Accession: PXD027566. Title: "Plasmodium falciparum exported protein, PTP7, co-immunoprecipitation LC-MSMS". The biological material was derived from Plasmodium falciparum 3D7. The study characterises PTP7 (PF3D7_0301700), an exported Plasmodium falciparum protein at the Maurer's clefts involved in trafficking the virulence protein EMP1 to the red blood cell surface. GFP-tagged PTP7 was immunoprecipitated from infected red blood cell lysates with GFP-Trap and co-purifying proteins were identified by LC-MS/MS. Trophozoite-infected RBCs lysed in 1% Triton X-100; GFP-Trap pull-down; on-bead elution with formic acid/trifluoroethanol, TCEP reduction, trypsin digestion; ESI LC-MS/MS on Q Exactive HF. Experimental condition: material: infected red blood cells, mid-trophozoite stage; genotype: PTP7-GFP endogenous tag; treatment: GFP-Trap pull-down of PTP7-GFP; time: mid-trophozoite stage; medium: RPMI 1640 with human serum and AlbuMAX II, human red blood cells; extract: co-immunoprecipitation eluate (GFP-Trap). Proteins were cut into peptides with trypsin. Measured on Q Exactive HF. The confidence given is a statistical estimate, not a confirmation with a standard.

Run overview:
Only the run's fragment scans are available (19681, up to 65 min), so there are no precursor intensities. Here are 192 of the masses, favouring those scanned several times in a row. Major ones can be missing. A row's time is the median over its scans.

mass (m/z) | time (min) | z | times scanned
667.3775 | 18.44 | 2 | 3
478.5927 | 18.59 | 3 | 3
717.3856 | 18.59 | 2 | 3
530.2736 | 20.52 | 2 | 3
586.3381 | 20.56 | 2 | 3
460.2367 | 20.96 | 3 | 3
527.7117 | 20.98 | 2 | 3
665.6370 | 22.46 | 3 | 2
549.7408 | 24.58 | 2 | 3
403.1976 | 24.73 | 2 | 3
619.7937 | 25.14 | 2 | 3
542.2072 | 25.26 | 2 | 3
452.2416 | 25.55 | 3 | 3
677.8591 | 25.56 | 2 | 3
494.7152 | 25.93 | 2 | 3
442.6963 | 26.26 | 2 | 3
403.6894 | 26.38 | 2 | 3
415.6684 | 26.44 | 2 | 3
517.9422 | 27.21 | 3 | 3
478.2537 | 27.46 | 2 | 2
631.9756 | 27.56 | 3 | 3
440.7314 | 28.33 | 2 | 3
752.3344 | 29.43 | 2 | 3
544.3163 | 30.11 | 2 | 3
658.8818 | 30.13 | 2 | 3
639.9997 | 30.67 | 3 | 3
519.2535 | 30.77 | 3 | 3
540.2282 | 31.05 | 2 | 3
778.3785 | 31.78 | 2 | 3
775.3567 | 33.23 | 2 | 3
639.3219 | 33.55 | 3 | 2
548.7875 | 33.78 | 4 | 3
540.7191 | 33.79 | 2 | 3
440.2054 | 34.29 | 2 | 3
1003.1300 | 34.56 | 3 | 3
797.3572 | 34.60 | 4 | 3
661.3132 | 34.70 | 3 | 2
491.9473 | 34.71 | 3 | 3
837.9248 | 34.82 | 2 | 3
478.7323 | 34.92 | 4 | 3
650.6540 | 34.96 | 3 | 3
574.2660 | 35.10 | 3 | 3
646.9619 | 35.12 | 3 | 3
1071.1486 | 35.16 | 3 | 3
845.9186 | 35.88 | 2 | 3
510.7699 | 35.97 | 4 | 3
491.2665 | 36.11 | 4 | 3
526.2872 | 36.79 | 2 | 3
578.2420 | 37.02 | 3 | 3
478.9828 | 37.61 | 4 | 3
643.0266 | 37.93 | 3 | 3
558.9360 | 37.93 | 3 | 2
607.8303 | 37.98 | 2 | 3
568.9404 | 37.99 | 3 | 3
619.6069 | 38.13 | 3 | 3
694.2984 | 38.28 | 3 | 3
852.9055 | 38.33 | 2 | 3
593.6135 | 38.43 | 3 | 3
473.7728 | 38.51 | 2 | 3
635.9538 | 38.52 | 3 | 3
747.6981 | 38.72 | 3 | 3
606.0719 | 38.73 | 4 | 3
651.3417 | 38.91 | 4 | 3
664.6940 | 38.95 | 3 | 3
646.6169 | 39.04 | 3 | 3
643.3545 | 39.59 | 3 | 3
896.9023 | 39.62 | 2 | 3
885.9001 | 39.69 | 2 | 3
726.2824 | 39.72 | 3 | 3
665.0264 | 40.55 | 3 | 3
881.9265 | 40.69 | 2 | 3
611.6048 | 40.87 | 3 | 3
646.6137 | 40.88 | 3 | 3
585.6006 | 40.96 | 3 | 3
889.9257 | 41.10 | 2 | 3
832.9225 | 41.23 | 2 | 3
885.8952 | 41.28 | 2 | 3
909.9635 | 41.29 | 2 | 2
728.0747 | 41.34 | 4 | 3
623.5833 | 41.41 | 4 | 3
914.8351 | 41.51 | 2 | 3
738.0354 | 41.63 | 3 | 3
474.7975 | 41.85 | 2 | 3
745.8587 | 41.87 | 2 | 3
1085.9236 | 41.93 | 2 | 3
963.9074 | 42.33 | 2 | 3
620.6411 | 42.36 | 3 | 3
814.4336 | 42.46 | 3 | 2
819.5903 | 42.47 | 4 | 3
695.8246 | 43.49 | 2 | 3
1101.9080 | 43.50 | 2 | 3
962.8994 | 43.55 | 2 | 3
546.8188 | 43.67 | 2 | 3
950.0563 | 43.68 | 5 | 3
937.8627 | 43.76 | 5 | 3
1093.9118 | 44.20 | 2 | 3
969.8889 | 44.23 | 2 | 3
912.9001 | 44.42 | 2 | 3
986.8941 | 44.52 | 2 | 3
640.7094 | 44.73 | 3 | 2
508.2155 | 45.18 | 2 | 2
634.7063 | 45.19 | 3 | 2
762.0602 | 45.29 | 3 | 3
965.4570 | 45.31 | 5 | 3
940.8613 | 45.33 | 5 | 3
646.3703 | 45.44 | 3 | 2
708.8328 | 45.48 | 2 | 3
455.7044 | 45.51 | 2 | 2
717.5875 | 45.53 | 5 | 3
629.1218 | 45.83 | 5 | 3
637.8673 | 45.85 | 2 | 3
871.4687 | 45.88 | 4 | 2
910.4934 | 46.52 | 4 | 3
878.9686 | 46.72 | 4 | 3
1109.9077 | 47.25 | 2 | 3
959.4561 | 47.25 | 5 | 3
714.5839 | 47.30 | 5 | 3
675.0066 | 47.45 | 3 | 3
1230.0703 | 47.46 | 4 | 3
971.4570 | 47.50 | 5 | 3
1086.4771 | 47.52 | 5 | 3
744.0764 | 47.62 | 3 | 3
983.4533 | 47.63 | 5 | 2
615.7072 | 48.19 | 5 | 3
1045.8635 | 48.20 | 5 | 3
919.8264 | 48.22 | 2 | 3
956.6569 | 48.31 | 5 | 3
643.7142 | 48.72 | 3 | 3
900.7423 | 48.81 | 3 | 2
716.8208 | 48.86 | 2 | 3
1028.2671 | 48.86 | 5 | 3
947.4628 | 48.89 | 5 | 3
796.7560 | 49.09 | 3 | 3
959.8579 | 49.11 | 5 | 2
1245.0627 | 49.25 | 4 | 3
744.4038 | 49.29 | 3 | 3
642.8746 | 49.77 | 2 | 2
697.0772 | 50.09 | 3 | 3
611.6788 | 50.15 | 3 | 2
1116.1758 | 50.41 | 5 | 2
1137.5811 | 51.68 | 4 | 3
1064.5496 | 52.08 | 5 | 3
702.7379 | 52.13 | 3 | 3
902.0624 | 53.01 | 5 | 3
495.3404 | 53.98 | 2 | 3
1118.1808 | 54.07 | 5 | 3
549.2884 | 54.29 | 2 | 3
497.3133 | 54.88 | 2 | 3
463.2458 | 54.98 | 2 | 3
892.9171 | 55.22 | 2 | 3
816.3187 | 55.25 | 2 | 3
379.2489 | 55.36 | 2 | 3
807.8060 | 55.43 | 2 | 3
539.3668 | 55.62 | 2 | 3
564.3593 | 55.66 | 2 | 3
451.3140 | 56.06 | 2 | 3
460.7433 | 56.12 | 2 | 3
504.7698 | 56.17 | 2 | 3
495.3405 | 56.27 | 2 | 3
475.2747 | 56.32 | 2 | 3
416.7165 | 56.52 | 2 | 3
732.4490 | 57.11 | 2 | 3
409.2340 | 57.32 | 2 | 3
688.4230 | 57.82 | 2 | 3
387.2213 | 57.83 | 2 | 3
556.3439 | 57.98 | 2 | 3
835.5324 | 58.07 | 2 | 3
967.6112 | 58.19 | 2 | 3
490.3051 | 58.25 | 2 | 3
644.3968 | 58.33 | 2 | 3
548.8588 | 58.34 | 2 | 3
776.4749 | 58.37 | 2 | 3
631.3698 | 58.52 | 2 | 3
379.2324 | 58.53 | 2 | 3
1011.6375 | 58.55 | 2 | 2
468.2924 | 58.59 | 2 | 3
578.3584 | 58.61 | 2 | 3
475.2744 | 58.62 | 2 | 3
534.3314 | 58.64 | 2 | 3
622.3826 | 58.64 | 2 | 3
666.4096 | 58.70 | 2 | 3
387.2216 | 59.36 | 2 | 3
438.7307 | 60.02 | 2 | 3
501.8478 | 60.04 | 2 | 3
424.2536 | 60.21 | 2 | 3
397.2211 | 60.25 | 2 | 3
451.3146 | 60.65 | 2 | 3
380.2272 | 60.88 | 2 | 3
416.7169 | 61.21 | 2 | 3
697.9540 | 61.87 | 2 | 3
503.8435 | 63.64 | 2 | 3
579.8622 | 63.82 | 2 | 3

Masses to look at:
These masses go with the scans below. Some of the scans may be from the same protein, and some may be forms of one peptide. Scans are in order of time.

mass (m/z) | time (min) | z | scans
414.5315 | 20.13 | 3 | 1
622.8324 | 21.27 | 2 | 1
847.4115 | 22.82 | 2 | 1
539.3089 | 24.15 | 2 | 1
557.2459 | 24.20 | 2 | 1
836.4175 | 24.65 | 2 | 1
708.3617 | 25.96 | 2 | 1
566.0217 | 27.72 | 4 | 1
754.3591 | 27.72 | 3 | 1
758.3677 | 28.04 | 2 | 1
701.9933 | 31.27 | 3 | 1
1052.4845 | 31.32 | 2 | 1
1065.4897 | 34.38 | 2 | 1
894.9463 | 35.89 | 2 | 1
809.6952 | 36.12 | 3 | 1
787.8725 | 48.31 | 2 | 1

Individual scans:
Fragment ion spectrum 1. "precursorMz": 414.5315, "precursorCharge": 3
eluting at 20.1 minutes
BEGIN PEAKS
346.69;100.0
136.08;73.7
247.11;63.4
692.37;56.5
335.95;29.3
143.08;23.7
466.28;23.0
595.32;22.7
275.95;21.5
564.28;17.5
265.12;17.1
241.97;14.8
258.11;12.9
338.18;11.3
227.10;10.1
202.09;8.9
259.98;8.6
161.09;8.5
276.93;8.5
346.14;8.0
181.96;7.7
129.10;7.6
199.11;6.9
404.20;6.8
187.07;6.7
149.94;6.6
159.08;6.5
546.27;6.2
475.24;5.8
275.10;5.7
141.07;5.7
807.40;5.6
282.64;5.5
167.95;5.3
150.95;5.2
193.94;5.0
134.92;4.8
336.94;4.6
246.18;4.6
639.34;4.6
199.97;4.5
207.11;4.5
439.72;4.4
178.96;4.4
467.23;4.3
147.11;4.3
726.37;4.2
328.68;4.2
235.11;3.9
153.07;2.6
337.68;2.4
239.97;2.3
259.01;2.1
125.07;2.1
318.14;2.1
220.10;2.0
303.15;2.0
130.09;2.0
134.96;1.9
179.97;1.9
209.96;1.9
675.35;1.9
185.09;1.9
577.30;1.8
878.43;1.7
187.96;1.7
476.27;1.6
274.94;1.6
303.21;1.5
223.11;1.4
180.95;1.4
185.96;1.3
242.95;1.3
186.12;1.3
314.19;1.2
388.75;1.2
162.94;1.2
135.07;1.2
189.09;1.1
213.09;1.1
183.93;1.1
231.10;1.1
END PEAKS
Assignment: EYAADPEYRK
Estimated confidence: confident, 99%
From: Glycophorin-binding protein 130 (GBP130, Q8I6U8)
Peak assignments:
129.10: y1-18
130.09: y1-17
136.08: Y immonium
143.08: int AA
147.11: y1
159.08: int AD-28
185.09: int DP-28
187.07: int AD
199.11: int PE-28
207.11: int YA-28
213.09: int DP
227.10: int PE
235.11: int YA
258.11: int AAD
265.12: a2
275.10: b2-18
303.21: y2
337.68: y5-18^2
346.14: b3-18
346.69: y5^2
404.20: y6^2
439.72: y7^2
466.28: y3
475.24: y8^2
546.27: int PEYR
577.30: y4-18
595.32: y4
675.35: y5-17
692.37: y5
807.40: y6
878.43: y7

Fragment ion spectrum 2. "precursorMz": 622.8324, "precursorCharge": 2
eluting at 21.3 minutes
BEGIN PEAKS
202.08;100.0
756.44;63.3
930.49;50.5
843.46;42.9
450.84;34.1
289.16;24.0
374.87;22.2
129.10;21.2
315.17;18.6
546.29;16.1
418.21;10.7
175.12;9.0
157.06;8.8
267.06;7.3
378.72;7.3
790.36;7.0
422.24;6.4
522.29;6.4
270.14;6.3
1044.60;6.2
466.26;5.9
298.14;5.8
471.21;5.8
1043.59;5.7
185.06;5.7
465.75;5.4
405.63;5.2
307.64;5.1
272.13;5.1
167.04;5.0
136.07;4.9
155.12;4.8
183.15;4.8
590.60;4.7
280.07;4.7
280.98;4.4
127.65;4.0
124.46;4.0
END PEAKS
Assignment: SNLSSPIKENR
Estimated confidence: confident, 99%
From: Clathrin light chain (PF3D7_1435500, Q8ILA9)
Peak assignments:
175.12: y1
185.06: b2-17
202.08: b2
272.13: y2-17
289.16: y2
298.14: b3-17
315.17: b3
378.72: y6^2
418.21: y3
422.24: y7^2
465.75: y8^2
471.21: b5-18
522.29: y9^2
546.29: y4
756.44: y6
843.46: y7
930.49: y8
1043.59: y9

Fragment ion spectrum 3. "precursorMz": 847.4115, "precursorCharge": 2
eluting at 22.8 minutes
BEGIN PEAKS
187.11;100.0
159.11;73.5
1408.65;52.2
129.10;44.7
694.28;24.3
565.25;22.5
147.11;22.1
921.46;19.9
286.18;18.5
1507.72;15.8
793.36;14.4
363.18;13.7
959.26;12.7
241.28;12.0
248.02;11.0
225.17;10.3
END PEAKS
Assignment: SVVTEEQKVESDSEK
Estimated confidence: confident, 99%
From: Glycophorin-binding protein 130 (GBP130, Q8I6U8)
Peak assignments:
129.10: y1-18
147.11: y1
159.11: a2
187.11: b2
286.18: b3
363.18: y3
565.25: y5
694.28: y6
793.36: y7
921.46: y8
1408.65: y12
1507.72: y13

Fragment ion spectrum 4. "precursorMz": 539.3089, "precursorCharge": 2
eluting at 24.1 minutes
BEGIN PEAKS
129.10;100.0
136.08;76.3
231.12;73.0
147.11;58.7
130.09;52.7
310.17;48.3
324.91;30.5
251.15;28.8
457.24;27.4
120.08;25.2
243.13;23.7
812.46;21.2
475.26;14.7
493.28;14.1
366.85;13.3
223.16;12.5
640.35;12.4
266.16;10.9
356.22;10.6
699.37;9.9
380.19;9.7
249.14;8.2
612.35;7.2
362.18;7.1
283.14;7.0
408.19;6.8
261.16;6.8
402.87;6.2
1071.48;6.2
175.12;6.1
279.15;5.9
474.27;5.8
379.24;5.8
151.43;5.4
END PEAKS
Assignment: KHLEIFYK
Estimated confidence: confident, 99%
From: Glycophorin-binding protein 130 (GBP130, Q8I6U8)
Peak assignments:
120.08: F immonium
129.10: y1-18
130.09: y1-17
136.08: Y immonium
147.11: y1
223.16: int HL-28
243.13: int LE
249.14: b2-17
251.15: int HL
261.16: int IF
266.16: b2
310.17: y2
356.22: int LEI
379.24: b3
380.19: int HLE
457.24: y3
475.26: y7^2
493.28: int HLEI
699.37: y5
812.46: y6

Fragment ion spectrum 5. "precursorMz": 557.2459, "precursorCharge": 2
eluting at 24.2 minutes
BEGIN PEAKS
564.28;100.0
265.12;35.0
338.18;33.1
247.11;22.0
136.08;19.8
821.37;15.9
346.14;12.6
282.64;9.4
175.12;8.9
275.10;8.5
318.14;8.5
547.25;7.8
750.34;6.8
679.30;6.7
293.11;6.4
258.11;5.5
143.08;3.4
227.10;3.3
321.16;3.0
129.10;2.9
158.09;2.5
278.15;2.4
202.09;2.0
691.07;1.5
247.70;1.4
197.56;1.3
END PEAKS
Compared with scan 1, this peptide measures about 128.10 Da lighter. Shifted by that mass, divided by the ion's charge: that scan's y2 to 175.12 (y1 here), y3 to 338.18 (y2 here), y5 to 564.28 (y4 here), y5^2 to 282.64 (y4^2 here), y6 to 679.30 (y5 here).
Assignment: EYAADPEYR
Estimated confidence: confident, 99%
From: Glycophorin-binding protein 130 (GBP130, Q8I6U8)
Peak assignments:
136.08: Y immonium
143.08: int AA
158.09: y1-17
175.12: y1
227.10: int PE
258.11: int AAD
265.12: a2
275.10: b2-18
282.64: y4^2
293.11: b2
321.16: y2-17
338.18: y2
346.14: b3-18
547.25: y4-17
564.28: y4
679.30: y5
750.34: y6
821.37: y7

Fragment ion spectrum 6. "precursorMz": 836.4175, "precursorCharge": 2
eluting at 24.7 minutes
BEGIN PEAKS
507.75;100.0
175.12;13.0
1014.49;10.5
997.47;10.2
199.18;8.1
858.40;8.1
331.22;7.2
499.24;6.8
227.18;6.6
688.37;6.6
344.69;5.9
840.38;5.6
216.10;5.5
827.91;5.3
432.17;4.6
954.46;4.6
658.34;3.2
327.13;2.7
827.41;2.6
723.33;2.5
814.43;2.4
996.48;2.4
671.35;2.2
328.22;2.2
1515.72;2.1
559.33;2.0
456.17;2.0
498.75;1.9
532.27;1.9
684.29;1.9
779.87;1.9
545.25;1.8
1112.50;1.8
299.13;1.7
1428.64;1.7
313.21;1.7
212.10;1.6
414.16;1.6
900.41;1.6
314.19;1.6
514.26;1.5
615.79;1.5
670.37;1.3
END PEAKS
Assignment: ILTNTDPNDEVERR
Estimated confidence: confident, 99%
From: Glycophorin-binding protein 130 (GBP130, Q8I6U8)
Peak assignments:
175.12: y1
199.18: a2
212.10: int PN
216.10: int TN
227.18: b2
313.21: y2-18
314.19: y2-17
327.13: int DPN
328.22: b3
331.22: y2
432.17: int TNTD
456.17: int PNDE
498.75: y8-18^2
499.24: y8-17^2
507.75: y8^2
514.26: int EVER
559.33: y4
615.79: y10^2
658.34: b6
670.37: y5-18
671.35: y5-17
684.29: int PNDEVE
688.37: y5
723.33: y12^2
779.87: y13^2
827.41: prec-18^2
827.91: prec-17^2
900.41: y7-17
996.48: y8-18
997.47: y8-17
1014.49: y8
1112.50: y9-17
1428.64: y12-17

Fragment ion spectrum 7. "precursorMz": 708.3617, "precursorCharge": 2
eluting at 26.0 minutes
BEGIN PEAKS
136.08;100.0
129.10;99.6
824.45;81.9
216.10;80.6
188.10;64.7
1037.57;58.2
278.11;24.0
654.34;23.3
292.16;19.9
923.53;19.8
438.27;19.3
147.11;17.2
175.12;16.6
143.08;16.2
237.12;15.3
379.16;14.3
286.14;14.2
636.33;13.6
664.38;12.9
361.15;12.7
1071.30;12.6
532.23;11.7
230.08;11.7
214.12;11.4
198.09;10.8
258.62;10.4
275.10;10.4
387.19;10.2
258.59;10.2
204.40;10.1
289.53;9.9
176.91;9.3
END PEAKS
Assignment: NTYNVGITDYKK
Estimated confidence: confident, 99%
From: Dipeptidyl aminopeptidase 1 (DPAP1, Q8IIJ9)
Peak assignments:
129.10: y1-18
136.08: Y immonium
147.11: y1
188.10: a2
198.09: b2-18
214.12: int NV
216.10: b2
278.11: int YN
292.16: int YK
361.15: b3-18
379.16: b3
387.19: int GITD
438.27: y3
636.33: y5-18
654.34: y5
824.45: y7
1037.57: y9

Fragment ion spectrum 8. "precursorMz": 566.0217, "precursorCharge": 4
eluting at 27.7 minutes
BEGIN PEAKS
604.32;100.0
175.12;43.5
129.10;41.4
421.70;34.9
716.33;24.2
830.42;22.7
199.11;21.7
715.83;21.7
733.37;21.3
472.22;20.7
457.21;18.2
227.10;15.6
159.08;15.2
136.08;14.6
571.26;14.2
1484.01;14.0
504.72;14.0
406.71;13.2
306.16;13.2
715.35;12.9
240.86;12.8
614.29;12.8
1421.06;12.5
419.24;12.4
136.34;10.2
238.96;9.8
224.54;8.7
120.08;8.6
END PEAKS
Assignment: RNADNKEDLTSADPEGQIMR picked at isotope +1
Estimated confidence: probable, 90%
From: Glycophorin-binding protein 130 (GBP130, Q8I6U8)
Peak assignments:
159.08: int SA
175.12: y1
199.11: int PE-28
227.10: int PE
306.16: y2
406.71: y7-18^2
419.24: y3
457.21: b4
472.22: b8^2
604.32: y5
614.29: b11-17^2
715.35: y6-18
715.83: b13^2
716.33: b13^2 13C
733.37: y6
830.42: y7

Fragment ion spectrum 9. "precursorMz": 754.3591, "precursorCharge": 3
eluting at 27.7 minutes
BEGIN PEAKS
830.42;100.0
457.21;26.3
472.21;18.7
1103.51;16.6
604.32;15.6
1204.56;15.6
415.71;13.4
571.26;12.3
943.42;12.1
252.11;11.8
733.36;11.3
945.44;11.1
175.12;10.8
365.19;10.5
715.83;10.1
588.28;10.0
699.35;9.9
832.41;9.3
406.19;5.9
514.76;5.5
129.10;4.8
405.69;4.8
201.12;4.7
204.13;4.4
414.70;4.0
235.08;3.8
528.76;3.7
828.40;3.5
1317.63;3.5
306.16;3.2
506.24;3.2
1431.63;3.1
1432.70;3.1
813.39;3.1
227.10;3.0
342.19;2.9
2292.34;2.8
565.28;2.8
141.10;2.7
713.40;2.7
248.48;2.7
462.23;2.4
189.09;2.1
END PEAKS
Assignment: RNADNKEDLTSADPEGQIMR picked at isotope +1
Estimated confidence: confident, 99%
From: Glycophorin-binding protein 130 (GBP130, Q8I6U8)
Peak assignments:
175.12: y1
189.09: int TS
227.10: int PE
306.16: y2
342.19: b3
405.69: b7-18^2
406.19: b7-17^2
414.70: b7^2
415.71: y7^2
457.21: b4
472.21: b8^2
528.76: b9^2
571.26: b5
604.32: y5
699.35: b6
715.83: b13^2
733.36: y6
813.39: y7-17
828.40: b7
830.42: y7
943.42: b8
945.44: y8
1103.51: y10
1204.56: y11
1317.63: y12

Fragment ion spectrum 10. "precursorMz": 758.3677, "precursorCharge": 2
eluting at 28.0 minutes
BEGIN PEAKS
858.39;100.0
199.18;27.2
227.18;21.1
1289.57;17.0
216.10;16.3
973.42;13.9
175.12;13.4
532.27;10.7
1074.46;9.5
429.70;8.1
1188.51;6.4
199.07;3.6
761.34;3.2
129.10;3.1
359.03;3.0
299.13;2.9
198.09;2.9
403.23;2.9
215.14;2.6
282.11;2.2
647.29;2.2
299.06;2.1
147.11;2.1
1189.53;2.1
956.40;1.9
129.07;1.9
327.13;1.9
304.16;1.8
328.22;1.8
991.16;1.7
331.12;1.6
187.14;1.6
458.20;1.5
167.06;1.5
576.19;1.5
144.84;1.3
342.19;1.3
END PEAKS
Compared with scan 6, the neutral mass is about 156.10 Da lighter. Recurring here: scan 6's b2, b3 and y1. Moved by the same mass, divided by the ion's charge: scan 6's y4 to 403.23 (y3 here), y5 to 532.27 (y4 here), y8 to 858.39 (y7 here), y8^2 to 429.70 (y7^2 here).
Assignment: ILTNTDPNDEVER
Estimated confidence: confident, 99%
From: Glycophorin-binding protein 130 (GBP130, Q8I6U8)
Peak assignments:
175.12: y1
187.14: int LT-28
198.09: int TN-18
199.18: a2
215.14: int LT
216.10: int TN
227.18: b2
304.16: y2
327.13: int DPN
328.22: b3
331.12: int NTD
403.23: y3
429.70: y7^2
532.27: y4
647.29: y5
761.34: y6
858.39: y7
956.40: y8-17
973.42: y8
1074.46: y9
1188.51: y10
1289.57: y11

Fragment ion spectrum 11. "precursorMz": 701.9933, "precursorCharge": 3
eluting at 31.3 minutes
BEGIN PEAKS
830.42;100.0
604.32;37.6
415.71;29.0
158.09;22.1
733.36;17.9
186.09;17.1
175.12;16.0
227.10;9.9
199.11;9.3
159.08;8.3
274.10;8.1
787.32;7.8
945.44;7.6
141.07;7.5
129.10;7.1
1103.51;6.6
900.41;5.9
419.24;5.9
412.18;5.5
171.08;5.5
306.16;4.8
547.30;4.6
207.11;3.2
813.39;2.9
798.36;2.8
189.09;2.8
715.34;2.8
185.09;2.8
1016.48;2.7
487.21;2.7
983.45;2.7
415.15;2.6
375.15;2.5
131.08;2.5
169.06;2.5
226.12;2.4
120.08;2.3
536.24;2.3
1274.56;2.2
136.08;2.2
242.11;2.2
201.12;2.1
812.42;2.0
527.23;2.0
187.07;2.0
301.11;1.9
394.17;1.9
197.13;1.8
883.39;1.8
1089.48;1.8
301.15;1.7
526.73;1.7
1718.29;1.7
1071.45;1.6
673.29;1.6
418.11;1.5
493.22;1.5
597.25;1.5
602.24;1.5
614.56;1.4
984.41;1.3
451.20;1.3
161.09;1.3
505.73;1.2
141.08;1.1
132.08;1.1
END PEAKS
Assignment: NADNKEDLTSADPEGQIMR
Estimated confidence: confident, 99%
From: Glycophorin-binding protein 130 (GBP130, Q8I6U8)
Peak assignments:
131.08: int SA-28
141.07: int SA-18
158.09: a2
159.08: int SA
161.09: int TS-28
169.06: b2-17
171.08: int TS-18
175.12: y1
186.09: b2
187.07: int AD
189.09: int TS
199.11: int PE-28
227.10: int PE
274.10: int SAD
301.11: b3
306.16: y2
375.15: int TSAD
394.17: b7^2
412.18: int PEGQ
415.15: b4
415.71: y7^2
419.24: y3
487.21: int DNKE
547.30: y4
604.32: y5
715.34: y6-18
733.36: y6
787.32: b7
812.42: y7-18
813.39: y7-17
830.42: y7
883.39: b8-17
900.41: b8
945.44: y8
983.45: b9-18
1016.48: y9
1071.45: b10-17
1103.51: y10
1274.56: b12

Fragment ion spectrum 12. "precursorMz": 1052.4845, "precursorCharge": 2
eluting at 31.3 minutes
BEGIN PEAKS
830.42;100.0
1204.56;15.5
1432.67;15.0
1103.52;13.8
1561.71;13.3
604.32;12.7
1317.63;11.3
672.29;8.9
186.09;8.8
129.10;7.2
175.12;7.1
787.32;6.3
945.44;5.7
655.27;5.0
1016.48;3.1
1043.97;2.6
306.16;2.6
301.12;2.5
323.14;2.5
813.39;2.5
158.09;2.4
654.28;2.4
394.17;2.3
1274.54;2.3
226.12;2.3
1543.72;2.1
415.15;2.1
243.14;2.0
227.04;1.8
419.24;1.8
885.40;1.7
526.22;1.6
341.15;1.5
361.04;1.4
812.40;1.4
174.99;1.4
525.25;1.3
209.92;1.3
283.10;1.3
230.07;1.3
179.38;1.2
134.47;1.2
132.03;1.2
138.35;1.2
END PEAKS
The same neutral mass as scan 11, in a different charge state and at about the same time. The peaks in common include scan 11's y1, y2, y3, y5, y7, y8, y9 and y10.
Assignment: NADNKEDLTSADPEGQIMR
Estimated confidence: confident, 99%
From: Glycophorin-binding protein 130 (GBP130, Q8I6U8)
Peak assignments:
158.09: a2
175.12: y1
186.09: b2
230.07: int DN
243.14: int NK
283.10: b3-18
301.12: b3
306.16: y2
415.15: b4
419.24: y3
525.25: b5-18
526.22: b5-17
604.32: y5
654.28: b6-18
655.27: b6-17
672.29: b6
787.32: b7
812.40: y7-18
813.39: y7-17
830.42: y7
945.44: y8
1016.48: y9
1043.97: prec-17^2
1103.52: y10
1204.56: y11
1274.54: b12
1317.63: y12
1432.67: y13
1543.72: y14-18
1561.71: y14

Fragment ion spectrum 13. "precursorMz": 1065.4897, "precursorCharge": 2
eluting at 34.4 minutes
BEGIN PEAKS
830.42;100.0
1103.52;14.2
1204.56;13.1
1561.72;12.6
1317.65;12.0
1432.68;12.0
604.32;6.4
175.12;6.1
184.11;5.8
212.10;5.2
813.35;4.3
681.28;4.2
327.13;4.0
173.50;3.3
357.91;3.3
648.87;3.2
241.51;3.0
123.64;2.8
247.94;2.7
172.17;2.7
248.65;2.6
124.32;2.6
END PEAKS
Compared with scan 11, this peptide measures about 26.01 Da heavier. The peaks in common include scan 11's y1, y5, y7 and y10. Shifted by that mass: scan 11's b7 to 813.35.
Assignment: (+26)-NADNKEDLTSADPEGQIMR
Estimated confidence: probable, 90%
From: Glycophorin-binding protein 130 (GBP130, Q8I6U8)
Peak assignments:
175.12: y1
184.11: a2
212.10: b2
327.13: b3
604.32: y5
681.28: b6-17
813.35: b7
830.42: y7
1103.52: y10
1204.56: y11
1317.65: y12
1432.68: y13
1561.72: y14

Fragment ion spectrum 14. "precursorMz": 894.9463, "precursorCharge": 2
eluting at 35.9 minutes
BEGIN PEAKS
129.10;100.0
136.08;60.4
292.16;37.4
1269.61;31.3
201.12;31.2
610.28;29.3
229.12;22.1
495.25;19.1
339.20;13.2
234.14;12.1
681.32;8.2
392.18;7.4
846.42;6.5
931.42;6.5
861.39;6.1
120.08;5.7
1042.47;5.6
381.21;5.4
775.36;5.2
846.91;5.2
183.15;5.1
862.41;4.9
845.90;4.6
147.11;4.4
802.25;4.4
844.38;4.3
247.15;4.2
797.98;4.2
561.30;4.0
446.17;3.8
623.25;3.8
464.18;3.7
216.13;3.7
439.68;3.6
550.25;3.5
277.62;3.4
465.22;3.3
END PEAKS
Assignment: DIYKPIQSYAN(deam)NFSK
Estimated confidence: probable, 95%
From: Uncharacterized protein (PF3D7_0501000, Q8I490)
Peak assignments:
120.08: F immonium
129.10: y1-18
136.08: Y immonium
147.11: y1
201.12: a2
216.13: y2-18
229.12: b2
234.14: y2
292.16: int YK
339.20: int PIQ
381.21: y3
392.18: b3
464.18: int YAN(deam)N
495.25: y4
610.28: y5
681.32: y6
844.38: y7
931.42: y8
1269.61: y11

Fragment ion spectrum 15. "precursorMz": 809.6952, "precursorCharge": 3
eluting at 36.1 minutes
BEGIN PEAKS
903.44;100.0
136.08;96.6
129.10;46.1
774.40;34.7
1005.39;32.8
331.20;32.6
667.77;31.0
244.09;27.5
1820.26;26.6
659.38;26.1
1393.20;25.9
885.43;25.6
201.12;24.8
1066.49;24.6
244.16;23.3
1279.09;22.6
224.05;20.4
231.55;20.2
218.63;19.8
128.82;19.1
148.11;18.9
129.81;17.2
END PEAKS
Assignment: GNKDTNEMDLENYEDTLNSPK
Estimated confidence: probable, 90%
From: Dipeptidyl aminopeptidase 1 (DPAP1, Q8IIJ9)
Peak assignments:
129.10: y1-18
136.08: Y immonium
244.09: int NE
244.16: y2
331.20: y3
659.38: y6
774.40: y7
885.43: y8-18
903.44: y8
1005.39: b9
1066.49: y9

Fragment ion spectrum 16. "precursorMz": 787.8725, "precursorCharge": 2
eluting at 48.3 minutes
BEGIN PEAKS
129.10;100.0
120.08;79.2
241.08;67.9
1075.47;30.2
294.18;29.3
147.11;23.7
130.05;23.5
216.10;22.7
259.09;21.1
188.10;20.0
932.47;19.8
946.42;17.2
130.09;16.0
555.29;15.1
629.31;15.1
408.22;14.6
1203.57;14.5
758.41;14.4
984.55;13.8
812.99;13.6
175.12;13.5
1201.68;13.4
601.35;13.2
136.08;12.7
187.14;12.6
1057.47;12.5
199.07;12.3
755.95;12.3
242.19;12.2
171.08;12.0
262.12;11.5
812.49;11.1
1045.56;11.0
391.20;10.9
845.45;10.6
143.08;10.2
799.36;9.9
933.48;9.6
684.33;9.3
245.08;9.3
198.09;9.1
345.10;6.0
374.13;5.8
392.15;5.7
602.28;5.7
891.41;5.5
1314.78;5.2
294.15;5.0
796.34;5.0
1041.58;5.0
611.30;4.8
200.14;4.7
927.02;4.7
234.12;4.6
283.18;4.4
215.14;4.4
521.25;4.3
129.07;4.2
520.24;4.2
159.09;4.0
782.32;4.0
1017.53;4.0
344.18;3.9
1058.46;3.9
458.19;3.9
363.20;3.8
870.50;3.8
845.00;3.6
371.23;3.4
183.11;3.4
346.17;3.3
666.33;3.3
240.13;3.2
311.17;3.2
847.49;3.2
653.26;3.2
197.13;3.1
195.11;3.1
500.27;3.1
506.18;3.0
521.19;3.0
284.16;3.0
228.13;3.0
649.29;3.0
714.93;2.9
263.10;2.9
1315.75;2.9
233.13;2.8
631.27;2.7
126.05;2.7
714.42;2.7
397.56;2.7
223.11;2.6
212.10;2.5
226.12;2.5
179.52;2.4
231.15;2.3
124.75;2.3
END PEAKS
Assignment: (ac)-SELKEFDEFNFK
Estimated confidence: confident, 99%
From: Clathrin light chain (PF3D7_1435500, Q8ILA9)
Peak assignments:
120.08: F immonium
129.10: y1-18
130.05: b1
130.09: y1-17
147.11: y1
234.12: int FN-28
241.08: b2-18
242.19: int LK
245.08: int DE
259.09: b2
262.12: int FN
263.10: int FD
294.18: y2
344.18: a3
371.23: int ELK
374.13: int EFD-18
391.20: y3-17
392.15: int EFD
408.22: y3
500.27: b4
506.18: int DEFN
520.24: int KEFD
521.19: int EFDE
555.29: y4
602.28: y9^2
611.30: b5-18
629.31: b5
666.33: y5-18
684.33: y5
799.36: y6
891.41: b7
1057.47: y8-18
1075.47: y8
1203.57: y9

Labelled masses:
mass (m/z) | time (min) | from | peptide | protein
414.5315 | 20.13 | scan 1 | EYAADPEYRK | GBP130
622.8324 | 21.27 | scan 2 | SNLSSPIKENR | Clathrin light chain (Q8ILA9)
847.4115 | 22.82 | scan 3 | SVVTEEQKVESDSEK | GBP130
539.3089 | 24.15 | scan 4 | KHLEIFYK | GBP130
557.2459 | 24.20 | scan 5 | EYAADPEYR | GBP130
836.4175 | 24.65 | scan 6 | ILTNTDPNDEVERR | GBP130
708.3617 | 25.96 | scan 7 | NTYNVGITDYKK | DPAP1
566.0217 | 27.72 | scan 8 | RNADNKEDLTSADPEGQIMR picked at isotope +1 | GBP130
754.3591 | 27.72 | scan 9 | RNADNKEDLTSADPEGQIMR picked at isotope +1 | GBP130
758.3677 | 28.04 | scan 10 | ILTNTDPNDEVER | GBP130
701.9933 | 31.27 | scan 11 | NADNKEDLTSADPEGQIMR | GBP130
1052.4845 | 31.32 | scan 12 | NADNKEDLTSADPEGQIMR | GBP130
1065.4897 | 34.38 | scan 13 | (+26)-NADNKEDLTSADPEGQIMR | GBP130
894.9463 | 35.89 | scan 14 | DIYKPIQSYAN(deam)NFSK | Uncharacterized protein (Q8I490)
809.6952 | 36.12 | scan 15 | GNKDTNEMDLENYEDTLNSPK | DPAP1
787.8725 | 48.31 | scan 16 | (ac)-SELKEFDEFNFK | Clathrin light chain (Q8ILA9)

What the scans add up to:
- Scans 1, 3, 4, 5, 6, 8, 9, 10, 11, 12 and 13: 8 peptides of Glycophorin-binding protein 130 (GBP130, Q8I6U8). These scans cover residues 125-139 and 238-287 of its 824 residues.
- Scans 2 and 16: 2 peptides of Clathrin light chain (PF3D7_1435500, Q8ILA9). These scans cover residues 2-13 and 117-127 of its 254 residues.
- Scans 7 and 15: 2 peptides of Dipeptidyl aminopeptidase 1 (DPAP1, Q8IIJ9). These scans cover residues 64-75 and 342-362 of its 700 residues.